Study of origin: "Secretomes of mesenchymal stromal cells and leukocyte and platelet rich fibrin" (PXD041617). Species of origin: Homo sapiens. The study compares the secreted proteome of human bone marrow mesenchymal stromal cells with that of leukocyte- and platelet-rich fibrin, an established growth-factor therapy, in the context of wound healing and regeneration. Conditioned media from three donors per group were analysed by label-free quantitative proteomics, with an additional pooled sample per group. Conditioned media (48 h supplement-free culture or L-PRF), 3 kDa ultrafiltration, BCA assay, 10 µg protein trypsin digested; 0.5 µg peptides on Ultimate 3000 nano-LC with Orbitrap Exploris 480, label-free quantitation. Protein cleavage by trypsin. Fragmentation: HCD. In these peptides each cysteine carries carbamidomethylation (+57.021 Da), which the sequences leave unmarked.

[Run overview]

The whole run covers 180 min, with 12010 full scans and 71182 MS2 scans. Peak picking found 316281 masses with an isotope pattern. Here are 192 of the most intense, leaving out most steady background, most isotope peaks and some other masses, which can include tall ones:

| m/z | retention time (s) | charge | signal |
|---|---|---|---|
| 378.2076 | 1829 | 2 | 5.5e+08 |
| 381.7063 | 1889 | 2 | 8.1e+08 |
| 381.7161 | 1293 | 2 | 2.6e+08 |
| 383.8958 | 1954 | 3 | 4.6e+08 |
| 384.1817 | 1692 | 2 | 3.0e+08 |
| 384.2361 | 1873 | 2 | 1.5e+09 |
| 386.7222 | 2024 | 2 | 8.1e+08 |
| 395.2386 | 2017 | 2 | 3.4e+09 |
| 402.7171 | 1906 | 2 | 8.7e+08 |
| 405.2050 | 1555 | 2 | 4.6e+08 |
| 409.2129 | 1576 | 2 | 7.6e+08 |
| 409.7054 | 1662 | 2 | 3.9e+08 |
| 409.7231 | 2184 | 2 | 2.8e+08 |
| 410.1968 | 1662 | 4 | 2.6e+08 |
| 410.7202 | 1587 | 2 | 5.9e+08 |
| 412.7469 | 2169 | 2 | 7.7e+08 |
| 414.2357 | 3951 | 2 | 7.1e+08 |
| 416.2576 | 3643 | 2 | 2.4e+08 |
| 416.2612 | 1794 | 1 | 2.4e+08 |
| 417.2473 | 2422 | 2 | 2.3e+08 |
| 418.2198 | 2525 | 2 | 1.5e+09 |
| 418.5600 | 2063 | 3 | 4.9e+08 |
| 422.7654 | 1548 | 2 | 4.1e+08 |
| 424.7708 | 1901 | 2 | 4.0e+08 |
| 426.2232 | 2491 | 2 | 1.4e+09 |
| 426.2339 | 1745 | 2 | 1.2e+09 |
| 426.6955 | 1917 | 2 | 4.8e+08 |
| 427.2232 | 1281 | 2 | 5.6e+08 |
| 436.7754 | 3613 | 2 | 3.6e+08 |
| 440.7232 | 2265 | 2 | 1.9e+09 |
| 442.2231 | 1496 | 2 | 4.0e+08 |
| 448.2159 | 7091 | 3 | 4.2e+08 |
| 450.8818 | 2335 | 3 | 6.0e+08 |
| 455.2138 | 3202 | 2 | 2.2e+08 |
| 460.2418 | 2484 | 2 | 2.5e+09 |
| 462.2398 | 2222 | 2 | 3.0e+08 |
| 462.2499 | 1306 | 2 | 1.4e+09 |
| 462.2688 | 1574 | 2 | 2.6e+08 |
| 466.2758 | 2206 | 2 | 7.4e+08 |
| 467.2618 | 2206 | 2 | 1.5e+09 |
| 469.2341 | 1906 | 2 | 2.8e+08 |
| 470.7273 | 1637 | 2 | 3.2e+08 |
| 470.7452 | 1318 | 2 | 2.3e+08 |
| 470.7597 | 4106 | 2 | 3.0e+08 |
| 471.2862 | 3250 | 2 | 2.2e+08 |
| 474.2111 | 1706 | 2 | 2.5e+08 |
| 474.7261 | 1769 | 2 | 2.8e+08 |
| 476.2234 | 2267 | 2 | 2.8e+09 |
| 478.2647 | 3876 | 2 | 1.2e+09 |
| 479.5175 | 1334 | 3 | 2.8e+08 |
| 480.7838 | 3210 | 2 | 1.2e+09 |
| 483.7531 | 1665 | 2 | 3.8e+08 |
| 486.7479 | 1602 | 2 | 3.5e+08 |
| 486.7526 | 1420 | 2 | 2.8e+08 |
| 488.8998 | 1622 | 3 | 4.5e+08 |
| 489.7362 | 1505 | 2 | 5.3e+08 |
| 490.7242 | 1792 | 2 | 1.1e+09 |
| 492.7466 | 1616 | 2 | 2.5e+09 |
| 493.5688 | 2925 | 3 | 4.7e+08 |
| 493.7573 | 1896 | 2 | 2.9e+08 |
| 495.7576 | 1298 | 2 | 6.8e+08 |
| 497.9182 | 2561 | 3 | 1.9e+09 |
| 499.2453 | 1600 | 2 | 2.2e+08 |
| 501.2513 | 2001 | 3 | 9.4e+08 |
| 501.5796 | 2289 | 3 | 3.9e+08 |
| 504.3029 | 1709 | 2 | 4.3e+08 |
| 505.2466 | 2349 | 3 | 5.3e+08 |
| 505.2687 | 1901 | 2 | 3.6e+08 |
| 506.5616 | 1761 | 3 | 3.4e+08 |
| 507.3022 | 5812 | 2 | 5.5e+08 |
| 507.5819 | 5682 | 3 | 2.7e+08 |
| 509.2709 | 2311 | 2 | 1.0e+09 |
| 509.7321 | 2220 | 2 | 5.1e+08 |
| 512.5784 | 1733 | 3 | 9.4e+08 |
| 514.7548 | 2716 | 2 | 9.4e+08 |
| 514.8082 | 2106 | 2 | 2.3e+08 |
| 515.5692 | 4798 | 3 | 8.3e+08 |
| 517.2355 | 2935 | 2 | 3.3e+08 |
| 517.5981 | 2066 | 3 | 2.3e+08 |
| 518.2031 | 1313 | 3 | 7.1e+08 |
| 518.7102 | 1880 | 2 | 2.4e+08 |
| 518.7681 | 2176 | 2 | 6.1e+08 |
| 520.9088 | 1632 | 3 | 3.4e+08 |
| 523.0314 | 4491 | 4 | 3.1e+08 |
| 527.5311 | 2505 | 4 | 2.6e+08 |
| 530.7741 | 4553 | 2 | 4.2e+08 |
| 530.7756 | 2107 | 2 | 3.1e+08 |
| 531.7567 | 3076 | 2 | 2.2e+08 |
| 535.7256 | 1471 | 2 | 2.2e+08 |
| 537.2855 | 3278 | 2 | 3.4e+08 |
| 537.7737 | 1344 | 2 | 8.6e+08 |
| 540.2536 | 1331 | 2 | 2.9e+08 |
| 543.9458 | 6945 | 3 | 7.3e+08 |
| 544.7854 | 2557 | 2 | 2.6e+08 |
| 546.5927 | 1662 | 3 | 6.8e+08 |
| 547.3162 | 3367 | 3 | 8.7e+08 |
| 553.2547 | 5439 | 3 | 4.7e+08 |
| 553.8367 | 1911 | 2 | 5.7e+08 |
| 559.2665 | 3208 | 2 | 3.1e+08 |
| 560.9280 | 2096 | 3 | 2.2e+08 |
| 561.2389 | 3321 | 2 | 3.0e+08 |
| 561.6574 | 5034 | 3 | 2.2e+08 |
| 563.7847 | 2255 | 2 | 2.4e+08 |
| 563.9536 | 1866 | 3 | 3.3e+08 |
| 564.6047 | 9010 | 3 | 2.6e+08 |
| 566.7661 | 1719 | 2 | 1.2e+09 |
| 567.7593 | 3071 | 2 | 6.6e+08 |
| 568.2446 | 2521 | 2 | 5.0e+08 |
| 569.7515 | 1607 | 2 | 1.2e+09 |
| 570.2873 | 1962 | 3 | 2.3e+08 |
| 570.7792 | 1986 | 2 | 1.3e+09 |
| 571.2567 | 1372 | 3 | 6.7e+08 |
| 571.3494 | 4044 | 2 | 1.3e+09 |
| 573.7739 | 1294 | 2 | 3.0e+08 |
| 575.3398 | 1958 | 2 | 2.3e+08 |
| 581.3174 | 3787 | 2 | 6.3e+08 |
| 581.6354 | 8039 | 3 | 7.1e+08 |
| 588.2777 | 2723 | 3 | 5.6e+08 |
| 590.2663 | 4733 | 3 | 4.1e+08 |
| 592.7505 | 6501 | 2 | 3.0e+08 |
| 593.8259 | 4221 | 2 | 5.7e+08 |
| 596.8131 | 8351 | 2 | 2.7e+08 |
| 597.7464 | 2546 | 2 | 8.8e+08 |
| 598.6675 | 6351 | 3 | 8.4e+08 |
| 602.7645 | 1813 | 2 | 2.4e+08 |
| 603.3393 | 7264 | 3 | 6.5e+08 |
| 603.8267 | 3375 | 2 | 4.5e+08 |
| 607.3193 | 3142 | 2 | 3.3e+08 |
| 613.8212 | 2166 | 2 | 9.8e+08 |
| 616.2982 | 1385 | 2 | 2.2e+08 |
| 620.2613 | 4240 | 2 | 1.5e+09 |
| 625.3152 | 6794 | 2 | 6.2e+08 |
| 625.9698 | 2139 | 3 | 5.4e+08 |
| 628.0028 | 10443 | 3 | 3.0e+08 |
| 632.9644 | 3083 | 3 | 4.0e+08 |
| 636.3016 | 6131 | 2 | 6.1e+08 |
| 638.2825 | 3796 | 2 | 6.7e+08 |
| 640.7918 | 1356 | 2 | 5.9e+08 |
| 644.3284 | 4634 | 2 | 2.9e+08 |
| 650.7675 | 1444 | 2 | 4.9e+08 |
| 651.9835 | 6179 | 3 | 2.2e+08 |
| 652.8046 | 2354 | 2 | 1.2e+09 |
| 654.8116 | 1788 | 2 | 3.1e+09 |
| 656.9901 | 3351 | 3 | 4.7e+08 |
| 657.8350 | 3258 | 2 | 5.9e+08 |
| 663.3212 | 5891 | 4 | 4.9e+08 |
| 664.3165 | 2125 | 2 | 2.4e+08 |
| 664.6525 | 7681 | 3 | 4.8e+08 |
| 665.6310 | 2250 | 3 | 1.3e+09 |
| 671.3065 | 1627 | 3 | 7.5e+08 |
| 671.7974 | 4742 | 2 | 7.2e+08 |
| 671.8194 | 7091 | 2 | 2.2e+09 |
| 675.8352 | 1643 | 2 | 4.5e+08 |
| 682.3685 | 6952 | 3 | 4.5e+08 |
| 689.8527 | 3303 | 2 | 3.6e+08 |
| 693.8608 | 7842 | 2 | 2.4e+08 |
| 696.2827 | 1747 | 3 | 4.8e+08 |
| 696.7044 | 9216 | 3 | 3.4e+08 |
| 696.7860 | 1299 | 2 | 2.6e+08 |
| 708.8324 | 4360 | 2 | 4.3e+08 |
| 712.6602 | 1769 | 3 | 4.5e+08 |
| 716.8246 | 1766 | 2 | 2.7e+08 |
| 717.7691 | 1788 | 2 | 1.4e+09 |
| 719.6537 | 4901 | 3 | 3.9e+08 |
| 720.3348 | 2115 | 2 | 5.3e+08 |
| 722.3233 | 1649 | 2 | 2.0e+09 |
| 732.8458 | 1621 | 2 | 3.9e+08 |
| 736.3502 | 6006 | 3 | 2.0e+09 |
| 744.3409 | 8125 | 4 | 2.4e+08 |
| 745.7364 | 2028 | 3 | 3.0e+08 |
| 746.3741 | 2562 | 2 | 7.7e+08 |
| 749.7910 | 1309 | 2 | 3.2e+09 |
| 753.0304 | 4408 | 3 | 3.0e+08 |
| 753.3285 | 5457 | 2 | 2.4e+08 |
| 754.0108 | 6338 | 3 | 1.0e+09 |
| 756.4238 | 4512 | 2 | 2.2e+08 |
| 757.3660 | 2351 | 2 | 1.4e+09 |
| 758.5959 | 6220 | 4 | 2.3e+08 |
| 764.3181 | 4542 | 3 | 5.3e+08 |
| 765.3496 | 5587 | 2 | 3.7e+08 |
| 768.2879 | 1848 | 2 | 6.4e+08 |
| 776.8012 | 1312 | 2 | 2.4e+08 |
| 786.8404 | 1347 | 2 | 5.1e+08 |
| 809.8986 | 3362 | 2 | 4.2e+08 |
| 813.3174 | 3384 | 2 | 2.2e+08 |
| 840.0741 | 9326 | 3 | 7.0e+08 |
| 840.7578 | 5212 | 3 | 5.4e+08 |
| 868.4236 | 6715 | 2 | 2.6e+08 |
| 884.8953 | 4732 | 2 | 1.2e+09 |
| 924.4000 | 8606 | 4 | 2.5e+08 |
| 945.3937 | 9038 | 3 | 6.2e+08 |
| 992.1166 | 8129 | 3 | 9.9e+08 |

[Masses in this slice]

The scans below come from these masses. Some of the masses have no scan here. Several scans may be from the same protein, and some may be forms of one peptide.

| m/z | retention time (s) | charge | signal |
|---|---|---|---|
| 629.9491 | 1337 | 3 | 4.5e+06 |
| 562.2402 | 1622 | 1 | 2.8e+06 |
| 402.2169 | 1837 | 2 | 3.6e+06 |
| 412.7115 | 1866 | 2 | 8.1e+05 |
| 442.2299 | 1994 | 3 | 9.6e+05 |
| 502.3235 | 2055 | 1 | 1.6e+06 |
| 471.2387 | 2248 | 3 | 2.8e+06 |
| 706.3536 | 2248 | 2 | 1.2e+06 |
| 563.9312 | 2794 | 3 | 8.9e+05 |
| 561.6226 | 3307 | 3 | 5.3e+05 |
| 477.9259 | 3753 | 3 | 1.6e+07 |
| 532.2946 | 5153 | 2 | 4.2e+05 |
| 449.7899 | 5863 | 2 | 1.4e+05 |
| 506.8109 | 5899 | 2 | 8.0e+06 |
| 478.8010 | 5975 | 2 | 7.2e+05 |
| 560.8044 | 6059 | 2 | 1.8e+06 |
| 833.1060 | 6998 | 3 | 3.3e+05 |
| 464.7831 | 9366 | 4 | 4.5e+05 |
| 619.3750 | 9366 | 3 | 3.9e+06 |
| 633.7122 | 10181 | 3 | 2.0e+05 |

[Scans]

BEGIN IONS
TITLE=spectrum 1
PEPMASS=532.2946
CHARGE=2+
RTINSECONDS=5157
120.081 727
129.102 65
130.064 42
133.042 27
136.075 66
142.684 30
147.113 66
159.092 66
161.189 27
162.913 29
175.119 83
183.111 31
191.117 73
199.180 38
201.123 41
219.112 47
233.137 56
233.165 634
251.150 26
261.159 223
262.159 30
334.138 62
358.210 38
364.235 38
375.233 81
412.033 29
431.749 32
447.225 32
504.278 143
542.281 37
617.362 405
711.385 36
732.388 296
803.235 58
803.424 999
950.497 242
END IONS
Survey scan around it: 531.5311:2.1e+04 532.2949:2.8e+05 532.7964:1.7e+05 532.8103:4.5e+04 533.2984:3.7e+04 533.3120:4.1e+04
Explained peaks: {"immonium F": 120.081, "y1": 175.119, "internal IS-H2O": 183.111, "internal FA-CO": 191.117, "internal IS": 201.123, "internal FA": 219.112, "a2": 233.165, "b2": 261.159, "internal FAD": 334.138, "y3-NH3": 358.210, "y3": 375.233, "b4": 447.225, "y4": 504.278, "y5": 617.362, "y6": 732.388, "y7": 803.424, "y8": 950.497}
Leading candidate: LFADIEISR [50%]; or LFADIELSR [50%]
I/L variants: identical fragment masses.

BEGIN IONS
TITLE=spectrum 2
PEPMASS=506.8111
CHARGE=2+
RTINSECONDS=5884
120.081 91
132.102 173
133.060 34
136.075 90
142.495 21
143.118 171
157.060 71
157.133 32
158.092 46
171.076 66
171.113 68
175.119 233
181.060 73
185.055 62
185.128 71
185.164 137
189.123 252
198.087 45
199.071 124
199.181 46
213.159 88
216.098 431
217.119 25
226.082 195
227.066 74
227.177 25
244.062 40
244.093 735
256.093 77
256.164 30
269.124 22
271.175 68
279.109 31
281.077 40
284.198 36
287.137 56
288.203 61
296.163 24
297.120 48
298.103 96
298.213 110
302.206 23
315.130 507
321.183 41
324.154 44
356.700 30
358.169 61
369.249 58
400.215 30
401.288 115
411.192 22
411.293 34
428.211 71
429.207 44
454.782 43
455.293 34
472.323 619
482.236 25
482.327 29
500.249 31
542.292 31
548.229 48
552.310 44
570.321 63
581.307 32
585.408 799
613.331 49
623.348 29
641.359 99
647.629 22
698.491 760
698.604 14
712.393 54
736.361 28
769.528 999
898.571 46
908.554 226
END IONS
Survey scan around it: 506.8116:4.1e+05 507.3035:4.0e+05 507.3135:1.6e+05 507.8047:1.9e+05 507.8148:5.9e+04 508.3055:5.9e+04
Explained peaks: {"internal AL-CO": 157.133, "y1-NH3": 158.092, "y1": 175.119, "internal AL": 185.128, "internal LI-CO": 199.181, "a2": 216.098, "b2-H2O": 226.082, "b2-NH3": 227.066, "internal LI": 227.177, "b2": 244.093, "y2-NH3": 271.175, "a3": 287.137, "y2": 288.203, "b3-H2O": 297.120, "b3-NH3": 298.103, "internal ALI": 298.213, "b3": 315.130, "internal ALIA": 369.249, "y3": 401.288, "internal LIAL": 411.293, "b4": 428.211, "y4-NH3": 455.293, "y4": 472.323, "y5": 585.408, "y6": 698.491, "y7": 769.528, "y8": 898.571}
Leading candidate: NEALIALLR [99%]
Further peaks fit a co-eluting peptide: LVAASQAALGL, charge 2, m/z 507.30; its peaks: y1 132.102, y2 189.123, b2 213.159, b3 284.198, y3 302.206, b6 570.321, b7 641.359, b8 712.393

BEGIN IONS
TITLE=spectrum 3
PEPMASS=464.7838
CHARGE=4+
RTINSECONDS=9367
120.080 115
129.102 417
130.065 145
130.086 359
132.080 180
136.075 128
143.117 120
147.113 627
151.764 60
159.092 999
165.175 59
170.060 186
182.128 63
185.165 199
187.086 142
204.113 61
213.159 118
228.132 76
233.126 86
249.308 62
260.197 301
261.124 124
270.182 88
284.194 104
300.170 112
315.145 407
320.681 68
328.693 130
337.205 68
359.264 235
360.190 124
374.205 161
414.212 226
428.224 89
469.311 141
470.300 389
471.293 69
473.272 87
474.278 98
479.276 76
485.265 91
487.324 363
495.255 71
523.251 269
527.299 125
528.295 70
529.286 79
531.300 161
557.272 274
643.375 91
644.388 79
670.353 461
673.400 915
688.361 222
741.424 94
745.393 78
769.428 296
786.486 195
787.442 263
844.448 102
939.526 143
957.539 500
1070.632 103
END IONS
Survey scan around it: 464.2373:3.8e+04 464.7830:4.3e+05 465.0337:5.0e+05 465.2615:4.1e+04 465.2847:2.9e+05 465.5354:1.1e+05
Explained peaks: {"y1-H2O": 129.102, "y1-NH3": 130.086, "immonium Y": 136.075, "y1": 147.113, "immonium W": 159.092, "internal LV-CO": 185.165, "internal LV": 213.159, "internal QV": 228.132, "y2": 260.197, "internal PY": 261.124, "internal VLG": 270.182, "internal LGL": 284.194, "internal LW": 300.170, "internal WQ": 315.145, "y5-NH3^2": 328.693, "y5^2": 337.205, "y3": 359.264, "internal PYL": 374.205, "internal WQV": 414.212, "y4-H2O": 469.311, "y4-NH3": 470.300, "internal PYLV": 473.272, "b9^2": 479.276, "y4": 487.324, "b10-NH3^2": 527.299, "b5-H2O": 557.272, "b6-H2O": 670.353, "y5": 673.400, "b6": 688.361, "b7-H2O": 769.428, "y6": 786.486, "b7": 787.442, "b9-H2O": 939.526, "b9": 957.539, "b10": 1070.632}
Leading candidate: EGKPYLVLGLLWQVIK [99%]

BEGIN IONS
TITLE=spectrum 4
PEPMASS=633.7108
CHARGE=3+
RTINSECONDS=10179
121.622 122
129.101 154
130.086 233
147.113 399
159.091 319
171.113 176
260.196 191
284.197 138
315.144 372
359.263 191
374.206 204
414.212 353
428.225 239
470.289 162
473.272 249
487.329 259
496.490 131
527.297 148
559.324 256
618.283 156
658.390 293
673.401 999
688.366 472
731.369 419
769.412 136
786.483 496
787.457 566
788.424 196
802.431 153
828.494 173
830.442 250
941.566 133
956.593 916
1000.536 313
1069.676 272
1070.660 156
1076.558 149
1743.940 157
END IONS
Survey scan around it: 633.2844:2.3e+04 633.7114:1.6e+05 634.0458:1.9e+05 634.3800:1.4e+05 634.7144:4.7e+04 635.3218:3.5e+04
Against scan 3, this peptide measures about 43.00 Da heavier. The peaks in common include that scan's y1, y2, y3, y4, y5 and y6. Moved by the same mass: that scan's b6 to 731.369, b7 to 830.442, b9 to 1000.536.
Explained peaks: {"y1-H2O": 129.101, "y1-NH3": 130.086, "y1": 147.113, "immonium W": 159.091, "internal LG": 171.113, "y2": 260.196, "internal LGL": 284.197, "internal WQ": 315.144, "y3": 359.263, "internal PYL": 374.206, "internal WQV": 414.212, "internal LWQ": 428.225, "y4-NH3": 470.289, "internal PYLV": 473.272, "y4": 487.329, "internal LWQV": 527.297, "b5": 618.283, "y5": 673.401, "b6": 731.369, "y6": 786.483, "b7": 830.442, "y8": 956.593, "b9": 1000.536, "y9": 1069.676}
Leading candidate: [Carbamyl]-EGKPYLVLGLLWQVIK [80%]

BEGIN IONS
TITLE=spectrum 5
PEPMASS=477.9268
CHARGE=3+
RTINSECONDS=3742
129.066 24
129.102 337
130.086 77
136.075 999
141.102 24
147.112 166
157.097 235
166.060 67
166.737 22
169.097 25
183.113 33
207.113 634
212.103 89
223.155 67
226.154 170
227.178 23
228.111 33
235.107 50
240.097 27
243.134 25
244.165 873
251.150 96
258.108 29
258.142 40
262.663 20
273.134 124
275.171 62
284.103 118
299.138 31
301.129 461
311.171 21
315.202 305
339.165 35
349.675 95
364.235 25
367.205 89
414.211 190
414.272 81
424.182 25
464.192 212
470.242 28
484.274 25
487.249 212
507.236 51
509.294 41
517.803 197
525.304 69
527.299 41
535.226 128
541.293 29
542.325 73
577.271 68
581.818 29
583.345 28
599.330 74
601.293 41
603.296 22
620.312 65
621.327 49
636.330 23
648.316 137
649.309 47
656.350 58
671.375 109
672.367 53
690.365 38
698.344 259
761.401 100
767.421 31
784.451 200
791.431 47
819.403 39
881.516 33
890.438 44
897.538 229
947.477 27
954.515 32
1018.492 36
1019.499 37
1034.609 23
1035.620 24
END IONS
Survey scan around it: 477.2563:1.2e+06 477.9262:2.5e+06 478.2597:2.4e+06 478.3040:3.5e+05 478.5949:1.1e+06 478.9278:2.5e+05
Explained peaks: {"y1-H2O": 129.102, "y1-NH3": 130.086, "immonium Y": 136.075, "internal AP-CO": 141.102, "y1": 147.112, "internal AP": 169.097, "a2": 207.113, "internal HL-CO": 223.155, "y2-H2O": 226.154, "b2": 235.107, "internal EQ-H2O": 240.097, "internal LE": 243.134, "y2": 244.165, "internal HL": 251.150, "internal EQ": 258.108, "internal YH-CO": 273.134, "internal YH": 301.129, "y3": 315.202, "internal HLL": 364.235, "internal YHL": 414.211, "y4": 414.272, "internal YYH": 464.192, "internal LLEQ": 484.274, "a4": 507.236, "y9-NH3^2": 509.294, "y9^2": 517.803, "y5-NH3": 525.304, "internal YHLL": 527.299, "b4": 535.226, "y5": 542.325, "y10^2": 599.330, "b5": 648.316, "y6": 671.375, "b6": 761.401, "y7-NH3": 767.421, "y7": 784.451, "b7": 890.438, "y8": 897.538, "b8": 1018.492, "b8 isotope": 1019.499, "y9": 1034.609, "y9 isotope": 1035.620}
Leading candidate: AYYHLLEQVAPK [99%]

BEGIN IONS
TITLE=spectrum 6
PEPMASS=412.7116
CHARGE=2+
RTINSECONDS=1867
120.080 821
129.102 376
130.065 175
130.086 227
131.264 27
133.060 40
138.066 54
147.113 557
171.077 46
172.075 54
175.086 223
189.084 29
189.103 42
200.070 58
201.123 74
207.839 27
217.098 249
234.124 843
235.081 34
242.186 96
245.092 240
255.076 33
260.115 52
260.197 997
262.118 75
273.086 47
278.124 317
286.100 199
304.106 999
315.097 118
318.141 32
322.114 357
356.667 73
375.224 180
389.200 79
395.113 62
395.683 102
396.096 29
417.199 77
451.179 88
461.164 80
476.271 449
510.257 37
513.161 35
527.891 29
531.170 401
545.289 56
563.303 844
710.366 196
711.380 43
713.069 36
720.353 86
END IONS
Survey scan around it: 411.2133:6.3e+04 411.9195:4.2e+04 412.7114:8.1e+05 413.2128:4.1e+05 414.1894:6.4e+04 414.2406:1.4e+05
Explained peaks: {"immonium F": 120.080, "y1-H2O": 129.102, "y1-NH3": 130.086, "y1": 147.113, "a2": 234.124, "y2-H2O": 242.186, "b2-NH3": 245.092, "y2": 260.197, "b2": 262.118, "y3": 375.224, "internal STDI": 417.199, "internal FSTD": 451.179, "y4": 476.271, "y5-H2O": 545.289, "y5": 563.303, "y6": 710.366}
Leading candidate: NFSTDIK [99%]

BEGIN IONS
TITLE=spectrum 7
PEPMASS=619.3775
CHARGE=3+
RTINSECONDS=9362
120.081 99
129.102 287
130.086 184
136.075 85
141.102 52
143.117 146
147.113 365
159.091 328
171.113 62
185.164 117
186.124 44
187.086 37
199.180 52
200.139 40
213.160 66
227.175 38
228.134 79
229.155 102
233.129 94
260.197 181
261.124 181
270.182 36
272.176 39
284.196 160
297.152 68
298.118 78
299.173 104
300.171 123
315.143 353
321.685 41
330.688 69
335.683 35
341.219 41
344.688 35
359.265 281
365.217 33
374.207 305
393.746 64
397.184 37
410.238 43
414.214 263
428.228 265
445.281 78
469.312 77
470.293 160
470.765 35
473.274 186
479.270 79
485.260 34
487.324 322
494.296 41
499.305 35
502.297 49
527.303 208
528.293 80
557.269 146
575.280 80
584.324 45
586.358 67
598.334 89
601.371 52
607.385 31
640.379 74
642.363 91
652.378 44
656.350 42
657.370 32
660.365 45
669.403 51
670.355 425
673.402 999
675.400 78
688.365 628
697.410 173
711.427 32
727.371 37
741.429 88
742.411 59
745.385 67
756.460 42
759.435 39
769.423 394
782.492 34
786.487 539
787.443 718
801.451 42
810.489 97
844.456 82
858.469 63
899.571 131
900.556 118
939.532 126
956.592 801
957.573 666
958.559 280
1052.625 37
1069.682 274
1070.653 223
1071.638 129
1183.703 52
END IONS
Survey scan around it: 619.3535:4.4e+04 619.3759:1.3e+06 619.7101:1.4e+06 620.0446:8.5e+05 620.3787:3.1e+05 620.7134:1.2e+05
The same neutral mass as scan 3, in a different charge state and at about the same time. Recurring here: scan 3's b7, b9^2, y1, y2, y3, y4, y5 and y6.
Explained peaks: {"y1-H2O": 129.102, "y1-NH3": 130.086, "immonium Y": 136.075, "internal LG-CO": 143.117, "y1": 147.113, "immonium W": 159.091, "internal LG": 171.113, "internal LV-CO": 185.164, "internal GK": 186.124, "internal LL-CO": 199.180, "internal QV-CO": 200.139, "internal LV": 213.160, "internal LL": 227.175, "internal QV": 228.134, "internal PY-CO": 233.129, "y2": 260.197, "internal PY": 261.124, "internal VLG": 270.182, "internal LW-CO": 272.176, "internal LGL": 284.196, "b3-H2O": 297.152, "internal LW": 300.171, "internal WQ": 315.143, "b6-H2O^2": 335.683, "internal QVI": 341.219, "b6^2": 344.688, "y3": 359.265, "internal PYL": 374.207, "y6^2": 393.746, "internal WQV": 414.214, "internal LWQ": 428.228, "y4-H2O": 469.312, "y4-NH3": 470.293, "b9-NH3^2": 470.765, "internal PYLV": 473.274, "b9^2": 479.270, "y4": 487.324, "b10-NH3^2": 527.303, "b5-H2O": 557.269, "b5": 575.280, "internal PYLVL": 586.358, "b6-H2O": 670.355, "y5": 673.402, "b6": 688.365, "a7": 759.435, "b7-H2O": 769.423, "y6": 786.487, "b7": 787.443, "y7": 899.571, "b9-H2O": 939.532, "y8": 956.592, "b10-H2O": 1052.625, "y9": 1069.682, "b11": 1183.703}
Leading candidate: EGKPYLVLGLLWQVIK [90%]

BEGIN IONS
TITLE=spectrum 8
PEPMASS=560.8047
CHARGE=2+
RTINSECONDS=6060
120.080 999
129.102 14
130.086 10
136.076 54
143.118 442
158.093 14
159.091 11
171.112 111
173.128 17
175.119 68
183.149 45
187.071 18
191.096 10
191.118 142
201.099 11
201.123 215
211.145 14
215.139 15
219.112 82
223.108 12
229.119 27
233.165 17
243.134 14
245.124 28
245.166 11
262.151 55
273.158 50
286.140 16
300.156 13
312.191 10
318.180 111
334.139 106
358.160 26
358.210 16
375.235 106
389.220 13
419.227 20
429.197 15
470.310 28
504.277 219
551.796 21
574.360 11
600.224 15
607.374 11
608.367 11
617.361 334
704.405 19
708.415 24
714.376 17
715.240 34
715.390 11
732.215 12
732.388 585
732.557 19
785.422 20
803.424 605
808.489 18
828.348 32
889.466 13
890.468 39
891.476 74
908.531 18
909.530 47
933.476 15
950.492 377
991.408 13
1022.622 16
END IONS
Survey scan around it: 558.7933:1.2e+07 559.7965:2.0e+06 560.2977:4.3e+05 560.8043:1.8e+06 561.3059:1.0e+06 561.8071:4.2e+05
Explained peaks: {"immonium F": 120.080, "a2": 143.118, "y1-NH3": 158.093, "b2": 171.112, "internal IS-CO": 173.128, "y1": 175.119, "internal AD": 187.071, "internal FA-CO": 191.118, "internal IS": 201.123, "internal IE-CO": 215.139, "internal FA": 219.112, "internal DI": 229.119, "internal IE": 243.134, "y2-NH3": 245.124, "y2": 262.151, "internal ADI": 300.156, "b3": 318.180, "internal FAD": 334.139, "internal DIE": 358.160, "y3-NH3": 358.210, "y3": 375.235, "b4": 389.220, "internal ADIE": 429.197, "y4": 504.277, "precursor-H2O^2": 551.796, "y5": 617.361, "y6-H2O": 714.376, "y6": 732.388, "y7-H2O": 785.422, "y7": 803.424, "y8": 950.492}
Leading candidate: GLFADIEISR [50%]; or GLFADIELSR [50%]
I/L variants: identical fragment masses.

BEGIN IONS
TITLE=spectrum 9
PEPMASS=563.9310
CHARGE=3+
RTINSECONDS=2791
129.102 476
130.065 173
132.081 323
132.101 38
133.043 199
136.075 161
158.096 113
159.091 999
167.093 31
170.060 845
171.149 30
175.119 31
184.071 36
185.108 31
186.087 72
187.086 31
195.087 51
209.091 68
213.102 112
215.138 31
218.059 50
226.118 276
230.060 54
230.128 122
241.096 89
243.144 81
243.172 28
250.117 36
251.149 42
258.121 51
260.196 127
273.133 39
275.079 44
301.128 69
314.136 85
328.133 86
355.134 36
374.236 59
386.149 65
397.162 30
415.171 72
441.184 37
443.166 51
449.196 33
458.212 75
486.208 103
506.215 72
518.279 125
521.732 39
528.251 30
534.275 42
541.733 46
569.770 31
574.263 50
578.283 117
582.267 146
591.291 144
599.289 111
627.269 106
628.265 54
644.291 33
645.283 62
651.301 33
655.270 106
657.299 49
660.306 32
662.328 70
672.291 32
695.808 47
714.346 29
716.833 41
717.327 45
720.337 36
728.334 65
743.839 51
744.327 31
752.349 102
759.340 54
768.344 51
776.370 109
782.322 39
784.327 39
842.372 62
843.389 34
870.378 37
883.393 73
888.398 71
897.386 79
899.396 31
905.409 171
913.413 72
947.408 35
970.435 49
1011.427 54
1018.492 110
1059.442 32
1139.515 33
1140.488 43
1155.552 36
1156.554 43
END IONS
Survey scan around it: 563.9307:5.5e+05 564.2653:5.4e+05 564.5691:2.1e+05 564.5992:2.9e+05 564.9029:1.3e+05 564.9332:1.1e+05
Explained peaks: {"y1": 132.101, "immonium C(cam)": 133.043, "immonium Y": 136.075, "immonium W": 159.091, "a2": 230.128, "y2-NH3": 243.172, "b2": 258.121, "y2": 260.196, "b5-NH3^2": 328.133, "b3-NH3": 355.134, "y3": 374.236, "internal NYH": 415.171, "b7-NH3^2": 449.196, "internal ANYH": 486.208, "b8-NH3^2": 506.215, "internal NYHL": 528.251, "y4": 534.275, "b9-NH3^2": 541.733, "y10-NH3^2": 569.770, "y5-NH3": 574.263, "y10^2": 578.283, "y5": 591.291, "a5": 644.291, "y11-NH3^2": 651.301, "b5-NH3": 655.270, "y6": 662.328, "b5": 672.291, "y12^2": 716.833, "y13-NH3^2": 743.839, "y13^2": 752.349, "y7-NH3": 759.340, "b6-NH3": 768.344, "y7": 776.370, "y8-NH3": 888.398, "b7-NH3": 897.386, "y8": 905.409, "b8-NH3": 1011.427, "y9": 1018.492, "y10": 1155.552, "y10 isotope": 1156.554}
Leading candidate: WANYHLENAGCNKI [99%]

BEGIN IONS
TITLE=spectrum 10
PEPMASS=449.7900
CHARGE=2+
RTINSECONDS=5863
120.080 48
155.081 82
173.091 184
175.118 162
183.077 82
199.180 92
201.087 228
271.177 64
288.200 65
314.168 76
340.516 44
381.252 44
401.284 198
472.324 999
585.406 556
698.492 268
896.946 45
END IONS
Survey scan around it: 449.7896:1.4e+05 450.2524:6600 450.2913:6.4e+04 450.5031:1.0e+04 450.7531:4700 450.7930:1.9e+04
Against scan 2, this peptide measures about 114.04 Da lighter. The peaks in common include scan 2's y1, y2, y3, y4, y5 and y6. Shifted by that mass: that scan's b3 to 201.087 (b2 here), b4 to 314.168 (b3 here).
Explained peaks: {"a2": 173.091, "y1": 175.118, "b2-H2O": 183.077, "b2": 201.087, "y2-NH3": 271.177, "y2": 288.200, "b3": 314.168, "y3": 401.284, "y4": 472.324, "y5": 585.406, "y6": 698.492}
Leading candidate: EALIALLR [99%]

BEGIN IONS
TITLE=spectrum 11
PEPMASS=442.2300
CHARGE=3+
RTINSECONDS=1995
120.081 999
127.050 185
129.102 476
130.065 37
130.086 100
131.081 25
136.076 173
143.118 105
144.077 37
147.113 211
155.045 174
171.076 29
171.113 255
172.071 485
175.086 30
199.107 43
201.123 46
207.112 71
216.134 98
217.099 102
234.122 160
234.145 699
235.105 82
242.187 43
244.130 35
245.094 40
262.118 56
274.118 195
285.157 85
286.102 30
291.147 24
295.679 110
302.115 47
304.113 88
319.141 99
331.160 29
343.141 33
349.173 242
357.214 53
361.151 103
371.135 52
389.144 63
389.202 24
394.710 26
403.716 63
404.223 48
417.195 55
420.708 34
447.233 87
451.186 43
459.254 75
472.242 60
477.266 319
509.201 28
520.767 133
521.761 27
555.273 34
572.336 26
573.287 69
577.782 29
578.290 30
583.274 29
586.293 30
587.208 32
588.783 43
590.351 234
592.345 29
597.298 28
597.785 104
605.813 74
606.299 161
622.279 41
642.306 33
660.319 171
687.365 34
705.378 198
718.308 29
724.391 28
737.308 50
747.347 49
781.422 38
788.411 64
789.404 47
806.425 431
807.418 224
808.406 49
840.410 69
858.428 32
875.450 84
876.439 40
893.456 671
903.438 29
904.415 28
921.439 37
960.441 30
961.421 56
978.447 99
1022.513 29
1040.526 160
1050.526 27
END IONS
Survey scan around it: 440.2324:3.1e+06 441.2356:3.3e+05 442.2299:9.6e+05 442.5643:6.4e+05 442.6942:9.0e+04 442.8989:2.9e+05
Explained peaks: {"immonium F": 120.081, "y1-H2O": 129.102, "y1-NH3": 130.086, "a2": 143.118, "internal GN-CO": 144.077, "y1": 147.113, "b2": 171.113, "internal GN": 172.071, "y2-H2O": 216.134, "internal NF-CO": 234.122, "y2": 234.145, "internal IK": 242.187, "internal KD": 244.130, "internal NF": 262.118, "b3": 285.157, "internal STD-H2O": 286.102, "y5^2": 295.679, "internal STD": 304.113, "internal GNF": 319.141, "y3-H2O": 331.160, "y3": 349.173, "internal DIK": 357.214, "y7-H2O^2": 394.710, "y7^2": 403.716, "internal STDI": 417.195, "y8^2": 447.233, "internal FSTD": 451.186, "y4-H2O": 459.254, "internal DIKD": 472.242, "y4": 477.266, "y9^2": 520.767, "y5-H2O": 572.336, "y10^2": 577.782, "y5": 590.351, "y11-H2O^2": 597.298, "y11-NH3^2": 597.785, "y11^2": 606.299, "y6-H2O": 687.365, "y6": 705.378, "b7-NH3": 718.308, "y7-H2O": 788.411, "y7-NH3": 789.404, "y7": 806.425, "y8-H2O": 875.450, "y8": 893.456, "y9-H2O": 1022.513, "y9": 1040.526}
Leading candidate: IGNFSTDIKDSK [99%]

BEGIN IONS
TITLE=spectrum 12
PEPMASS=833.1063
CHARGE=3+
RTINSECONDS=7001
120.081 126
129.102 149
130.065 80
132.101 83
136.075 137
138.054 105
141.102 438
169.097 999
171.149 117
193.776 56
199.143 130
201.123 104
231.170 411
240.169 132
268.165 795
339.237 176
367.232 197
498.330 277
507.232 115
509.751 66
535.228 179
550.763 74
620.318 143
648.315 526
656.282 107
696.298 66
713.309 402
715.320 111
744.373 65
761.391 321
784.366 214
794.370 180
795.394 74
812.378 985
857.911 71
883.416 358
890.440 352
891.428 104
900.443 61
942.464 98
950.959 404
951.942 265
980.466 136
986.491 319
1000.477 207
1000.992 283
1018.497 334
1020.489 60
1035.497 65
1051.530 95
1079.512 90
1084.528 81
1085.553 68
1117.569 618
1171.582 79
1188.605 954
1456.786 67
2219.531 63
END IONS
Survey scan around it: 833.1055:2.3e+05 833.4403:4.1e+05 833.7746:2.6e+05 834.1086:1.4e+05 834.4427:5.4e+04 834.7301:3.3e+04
Relative to scan 5, the neutral mass is about 1065.54 Da heavier. Shared peaks include that scan's b4, b5, b6, b7 and b8.
Explained peaks: {"y1": 132.101, "immonium Y": 136.075, "y2": 231.170, "internal VAP": 268.165, "internal VPAV": 367.232, "y5": 498.330, "a4": 507.232, "b8^2": 509.751, "b4": 535.228, "a5": 620.318, "b5": 648.315, "b6": 761.391, "b15^2": 857.911, "b7": 890.440, "b17^2": 950.959, "b18^2": 1000.477, "b8": 1018.497, "b20^2": 1084.528, "b9": 1117.569, "b10-NH3": 1171.582, "b10": 1188.605}
Leading candidate: AYYHLLEQVAPKGDEEGVPAVVI [99%]

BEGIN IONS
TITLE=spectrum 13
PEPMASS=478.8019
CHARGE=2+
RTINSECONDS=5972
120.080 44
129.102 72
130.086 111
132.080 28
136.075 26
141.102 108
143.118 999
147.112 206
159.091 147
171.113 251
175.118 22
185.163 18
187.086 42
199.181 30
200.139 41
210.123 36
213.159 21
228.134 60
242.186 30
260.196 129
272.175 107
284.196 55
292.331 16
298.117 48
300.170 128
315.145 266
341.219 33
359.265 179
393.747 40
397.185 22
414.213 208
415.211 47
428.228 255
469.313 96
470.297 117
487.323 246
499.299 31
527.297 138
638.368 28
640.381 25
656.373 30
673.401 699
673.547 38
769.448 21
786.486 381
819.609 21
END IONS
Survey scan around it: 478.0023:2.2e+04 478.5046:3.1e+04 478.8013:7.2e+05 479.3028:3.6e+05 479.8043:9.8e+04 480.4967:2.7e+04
Compared with scan 3, this peptide measures about 899.52 Da lighter. The peaks in common include that scan's y1, y2, y3, y4, y5 and y6. Shifted by that mass: that scan's b10 to 171.113 (b2 here).
Explained peaks: {"y1-H2O": 129.102, "y1-NH3": 130.086, "a2": 143.118, "y1": 147.112, "immonium W": 159.091, "b2": 171.113, "internal VI-CO": 185.163, "internal QV-CO": 200.139, "internal VI": 213.159, "internal QV": 228.134, "y2-H2O": 242.186, "y2": 260.196, "internal LW-CO": 272.175, "b3": 284.196, "internal LW": 300.170, "internal WQ": 315.145, "internal QVI": 341.219, "y3": 359.265, "y6^2": 393.747, "internal WQV": 414.213, "internal LWQ": 428.228, "y4-H2O": 469.313, "y4-NH3": 470.297, "y4": 487.323, "internal LWQV": 527.297, "y5-NH3": 656.373, "y5": 673.401, "y6": 786.486}
Leading candidate: GLLWQVIK [99%]

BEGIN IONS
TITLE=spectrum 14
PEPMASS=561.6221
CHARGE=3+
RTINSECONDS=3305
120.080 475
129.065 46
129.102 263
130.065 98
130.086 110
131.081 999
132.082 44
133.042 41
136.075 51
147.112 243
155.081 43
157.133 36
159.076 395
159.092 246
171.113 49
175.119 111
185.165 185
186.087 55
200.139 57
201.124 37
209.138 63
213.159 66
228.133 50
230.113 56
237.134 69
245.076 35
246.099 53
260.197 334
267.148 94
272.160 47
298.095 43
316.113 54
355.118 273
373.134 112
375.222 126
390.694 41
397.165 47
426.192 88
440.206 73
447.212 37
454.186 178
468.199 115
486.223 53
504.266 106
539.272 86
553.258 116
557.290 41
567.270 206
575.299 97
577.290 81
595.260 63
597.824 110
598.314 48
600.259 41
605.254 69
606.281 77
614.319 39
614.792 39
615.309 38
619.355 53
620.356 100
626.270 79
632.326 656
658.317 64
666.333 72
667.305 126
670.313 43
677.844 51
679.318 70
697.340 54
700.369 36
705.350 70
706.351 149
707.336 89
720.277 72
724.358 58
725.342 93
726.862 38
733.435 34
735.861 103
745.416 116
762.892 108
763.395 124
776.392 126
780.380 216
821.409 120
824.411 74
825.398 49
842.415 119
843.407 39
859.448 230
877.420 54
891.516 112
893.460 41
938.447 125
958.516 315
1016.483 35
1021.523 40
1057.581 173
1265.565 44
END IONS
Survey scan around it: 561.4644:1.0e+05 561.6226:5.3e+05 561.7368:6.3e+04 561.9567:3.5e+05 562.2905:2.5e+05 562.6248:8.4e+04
Explained peaks: {"internal GA": 129.065, "y1-H2O": 129.102, "y1-NH3": 130.086, "a2": 131.081, "immonium C(cam)": 133.042, "y1": 147.112, "b2": 159.076, "internal IG": 171.113, "internal NI-CO": 200.139, "internal HV-CO": 209.138, "internal NI": 228.133, "internal HV": 237.134, "internal ED": 245.076, "y2": 260.197, "b3": 272.160, "internal CH": 298.095, "internal AED": 316.113, "internal GCH": 355.118, "internal GAED": 373.134, "y3": 375.222, "internal CHV": 397.165, "internal GCHV": 454.186, "internal IGCH": 468.199, "y4": 504.266, "y5-H2O": 557.290, "y5": 575.299, "y11^2": 597.824, "y6-H2O": 614.319, "b6": 626.270, "y6": 632.326, "y12^2": 677.844, "y13-H2O^2": 697.340, "y13^2": 706.351, "b7-H2O": 707.336, "b7": 725.342, "y7": 745.416, "y14^2": 762.892, "y14^2 isotope": 763.395, "b8": 824.411, "y8-NH3": 842.415, "y8": 859.448, "b9": 938.447, "y9": 958.516, "y10": 1057.581}
Leading candidate: SAIGCHVVNIGAEDLK [99%]

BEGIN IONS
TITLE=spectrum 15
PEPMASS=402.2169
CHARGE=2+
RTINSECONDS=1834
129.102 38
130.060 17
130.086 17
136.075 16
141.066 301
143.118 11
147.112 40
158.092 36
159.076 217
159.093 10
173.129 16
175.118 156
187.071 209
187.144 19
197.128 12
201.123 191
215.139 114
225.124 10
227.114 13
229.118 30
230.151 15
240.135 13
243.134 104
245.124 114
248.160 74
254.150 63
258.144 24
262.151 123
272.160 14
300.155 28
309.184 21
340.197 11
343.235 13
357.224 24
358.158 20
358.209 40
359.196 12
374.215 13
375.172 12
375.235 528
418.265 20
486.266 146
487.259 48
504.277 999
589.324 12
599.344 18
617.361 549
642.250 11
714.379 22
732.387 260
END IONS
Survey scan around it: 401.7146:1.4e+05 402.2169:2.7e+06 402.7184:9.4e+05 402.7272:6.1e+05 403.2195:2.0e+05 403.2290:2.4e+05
Explained peaks: {"y1-NH3": 158.092, "a2": 159.076, "internal IS-CO": 173.129, "y1": 175.118, "b2": 187.071, "internal IS": 201.123, "internal IE-CO": 215.139, "internal IE-H2O": 225.124, "internal DI": 229.118, "internal IE": 243.134, "y2-NH3": 245.124, "y2": 262.151, "a3": 272.160, "b3": 300.155, "y5^2": 309.184, "y3-H2O": 357.224, "internal DIE": 358.158, "y3-NH3": 358.209, "y3": 375.235, "y4-H2O": 486.266, "y4": 504.277, "y5": 617.361, "y6-H2O": 714.379, "y6": 732.387}
Leading candidate: ADIEISR [50%]; or ADIELSR [50%]
I/L variants: identical fragment masses.

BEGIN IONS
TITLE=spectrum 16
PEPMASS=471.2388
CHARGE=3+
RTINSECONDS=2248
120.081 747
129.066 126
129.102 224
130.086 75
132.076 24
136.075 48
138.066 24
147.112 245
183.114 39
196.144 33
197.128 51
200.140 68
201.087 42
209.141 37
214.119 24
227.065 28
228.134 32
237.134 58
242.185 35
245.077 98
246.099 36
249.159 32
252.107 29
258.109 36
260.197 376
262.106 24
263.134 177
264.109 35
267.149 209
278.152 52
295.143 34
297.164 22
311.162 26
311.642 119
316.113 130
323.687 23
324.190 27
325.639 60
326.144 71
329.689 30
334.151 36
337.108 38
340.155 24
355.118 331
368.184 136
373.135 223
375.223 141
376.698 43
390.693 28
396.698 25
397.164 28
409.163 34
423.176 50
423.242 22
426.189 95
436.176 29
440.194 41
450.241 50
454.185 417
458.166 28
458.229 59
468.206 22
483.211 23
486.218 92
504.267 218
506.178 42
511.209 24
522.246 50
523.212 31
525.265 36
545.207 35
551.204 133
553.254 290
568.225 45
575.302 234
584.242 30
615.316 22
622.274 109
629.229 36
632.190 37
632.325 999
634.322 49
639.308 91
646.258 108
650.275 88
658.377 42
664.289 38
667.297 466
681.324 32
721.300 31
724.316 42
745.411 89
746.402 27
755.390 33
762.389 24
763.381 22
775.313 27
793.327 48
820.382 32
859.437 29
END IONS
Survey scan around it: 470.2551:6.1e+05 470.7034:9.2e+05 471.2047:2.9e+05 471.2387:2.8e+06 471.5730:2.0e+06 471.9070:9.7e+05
Relative to scan 14, this peptide measures about 271.15 Da lighter. Recurring here: that scan's y1, y2, y3, y4, y5, y6 and y7. Moved by the same mass: that scan's b6 to 355.118 (b3 here), b7 to 454.185 (b4 here), b8 to 553.254 (b5 here), b9 to 667.297 (b6 here).
Explained peaks: {"internal GA": 129.066, "y1-H2O": 129.102, "y1-NH3": 130.086, "y1": 147.112, "internal NI-CO": 200.140, "internal AE": 201.087, "internal HV-CO": 209.141, "internal VN": 214.119, "internal ED-H2O": 227.065, "internal NI": 228.134, "internal HV": 237.134, "y2-H2O": 242.185, "internal ED": 245.077, "internal GAE": 258.109, "y2": 260.197, "internal AED": 316.113, "b6-NH3^2": 325.639, "b6^2": 334.151, "b3-H2O": 337.108, "b3": 355.118, "internal GAED": 373.135, "y3": 375.223, "b7^2": 390.693, "internal CHV": 397.164, "a4": 426.189, "b4-H2O": 436.176, "b4": 454.185, "y4": 504.267, "b5": 553.254, "y5": 575.302, "y6": 632.325, "b6-NH3": 650.275, "b6": 667.297, "y7": 745.411, "b8-NH3": 820.382}
Leading candidate: GCHVVNIGAEDLK [99%]

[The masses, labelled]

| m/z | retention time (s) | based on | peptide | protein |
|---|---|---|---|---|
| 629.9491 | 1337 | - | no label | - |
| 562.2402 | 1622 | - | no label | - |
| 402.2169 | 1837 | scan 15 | ADIEISR (I or L uncertain) | LCP1 (or a close relative) |
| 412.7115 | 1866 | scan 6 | NFSTDIK | LCP1 |
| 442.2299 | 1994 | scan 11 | IGNFSTDIKDSK | LCP1 |
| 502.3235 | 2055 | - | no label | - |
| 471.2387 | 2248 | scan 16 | GCHVVNIGAEDLK | LCP1 |
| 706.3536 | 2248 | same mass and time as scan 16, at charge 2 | GCHVVNIGAEDLK | LCP1 |
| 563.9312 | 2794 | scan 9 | WANYHLENAGCNKI | LCP1 |
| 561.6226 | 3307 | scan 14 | SAIGCHVVNIGAEDLK | LCP1 |
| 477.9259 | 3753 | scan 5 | AYYHLLEQVAPK | LCP1 |
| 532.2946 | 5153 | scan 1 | LFADIEISR (I or L uncertain) | LCP1 (or a close relative) |
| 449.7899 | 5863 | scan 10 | EALIALLR | LCP1 |
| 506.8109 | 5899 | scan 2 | NEALIALLR | LCP1 |
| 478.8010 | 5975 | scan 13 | GLLWQVIK | LCP1 |
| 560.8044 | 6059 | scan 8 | GLFADIEISR (I or L uncertain) | LCP1 (or a close relative) |
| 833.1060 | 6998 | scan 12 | AYYHLLEQVAPKGDEEGVPAVVI | LCP1 |
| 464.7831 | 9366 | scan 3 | EGKPYLVLGLLWQVIK | LCP1 |
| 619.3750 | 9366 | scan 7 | EGKPYLVLGLLWQVIK | LCP1 |
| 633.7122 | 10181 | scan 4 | [Carbamyl]-EGKPYLVLGLLWQVIK (uncertain) | LCP1, if the peptide is right |

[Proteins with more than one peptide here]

- Scans 1, 2, 3, 5, 6, 7, 8, 9, 10, 11, 12, 13, 14, 15 and 16: 14 peptides of Plastin-2 (LCP1, P13796). These scans cover residues 202-233, 235-253 and 273-320 of its 627 residues. 3 of the peptides could also come from a close relative. Scan 4 may belong here too.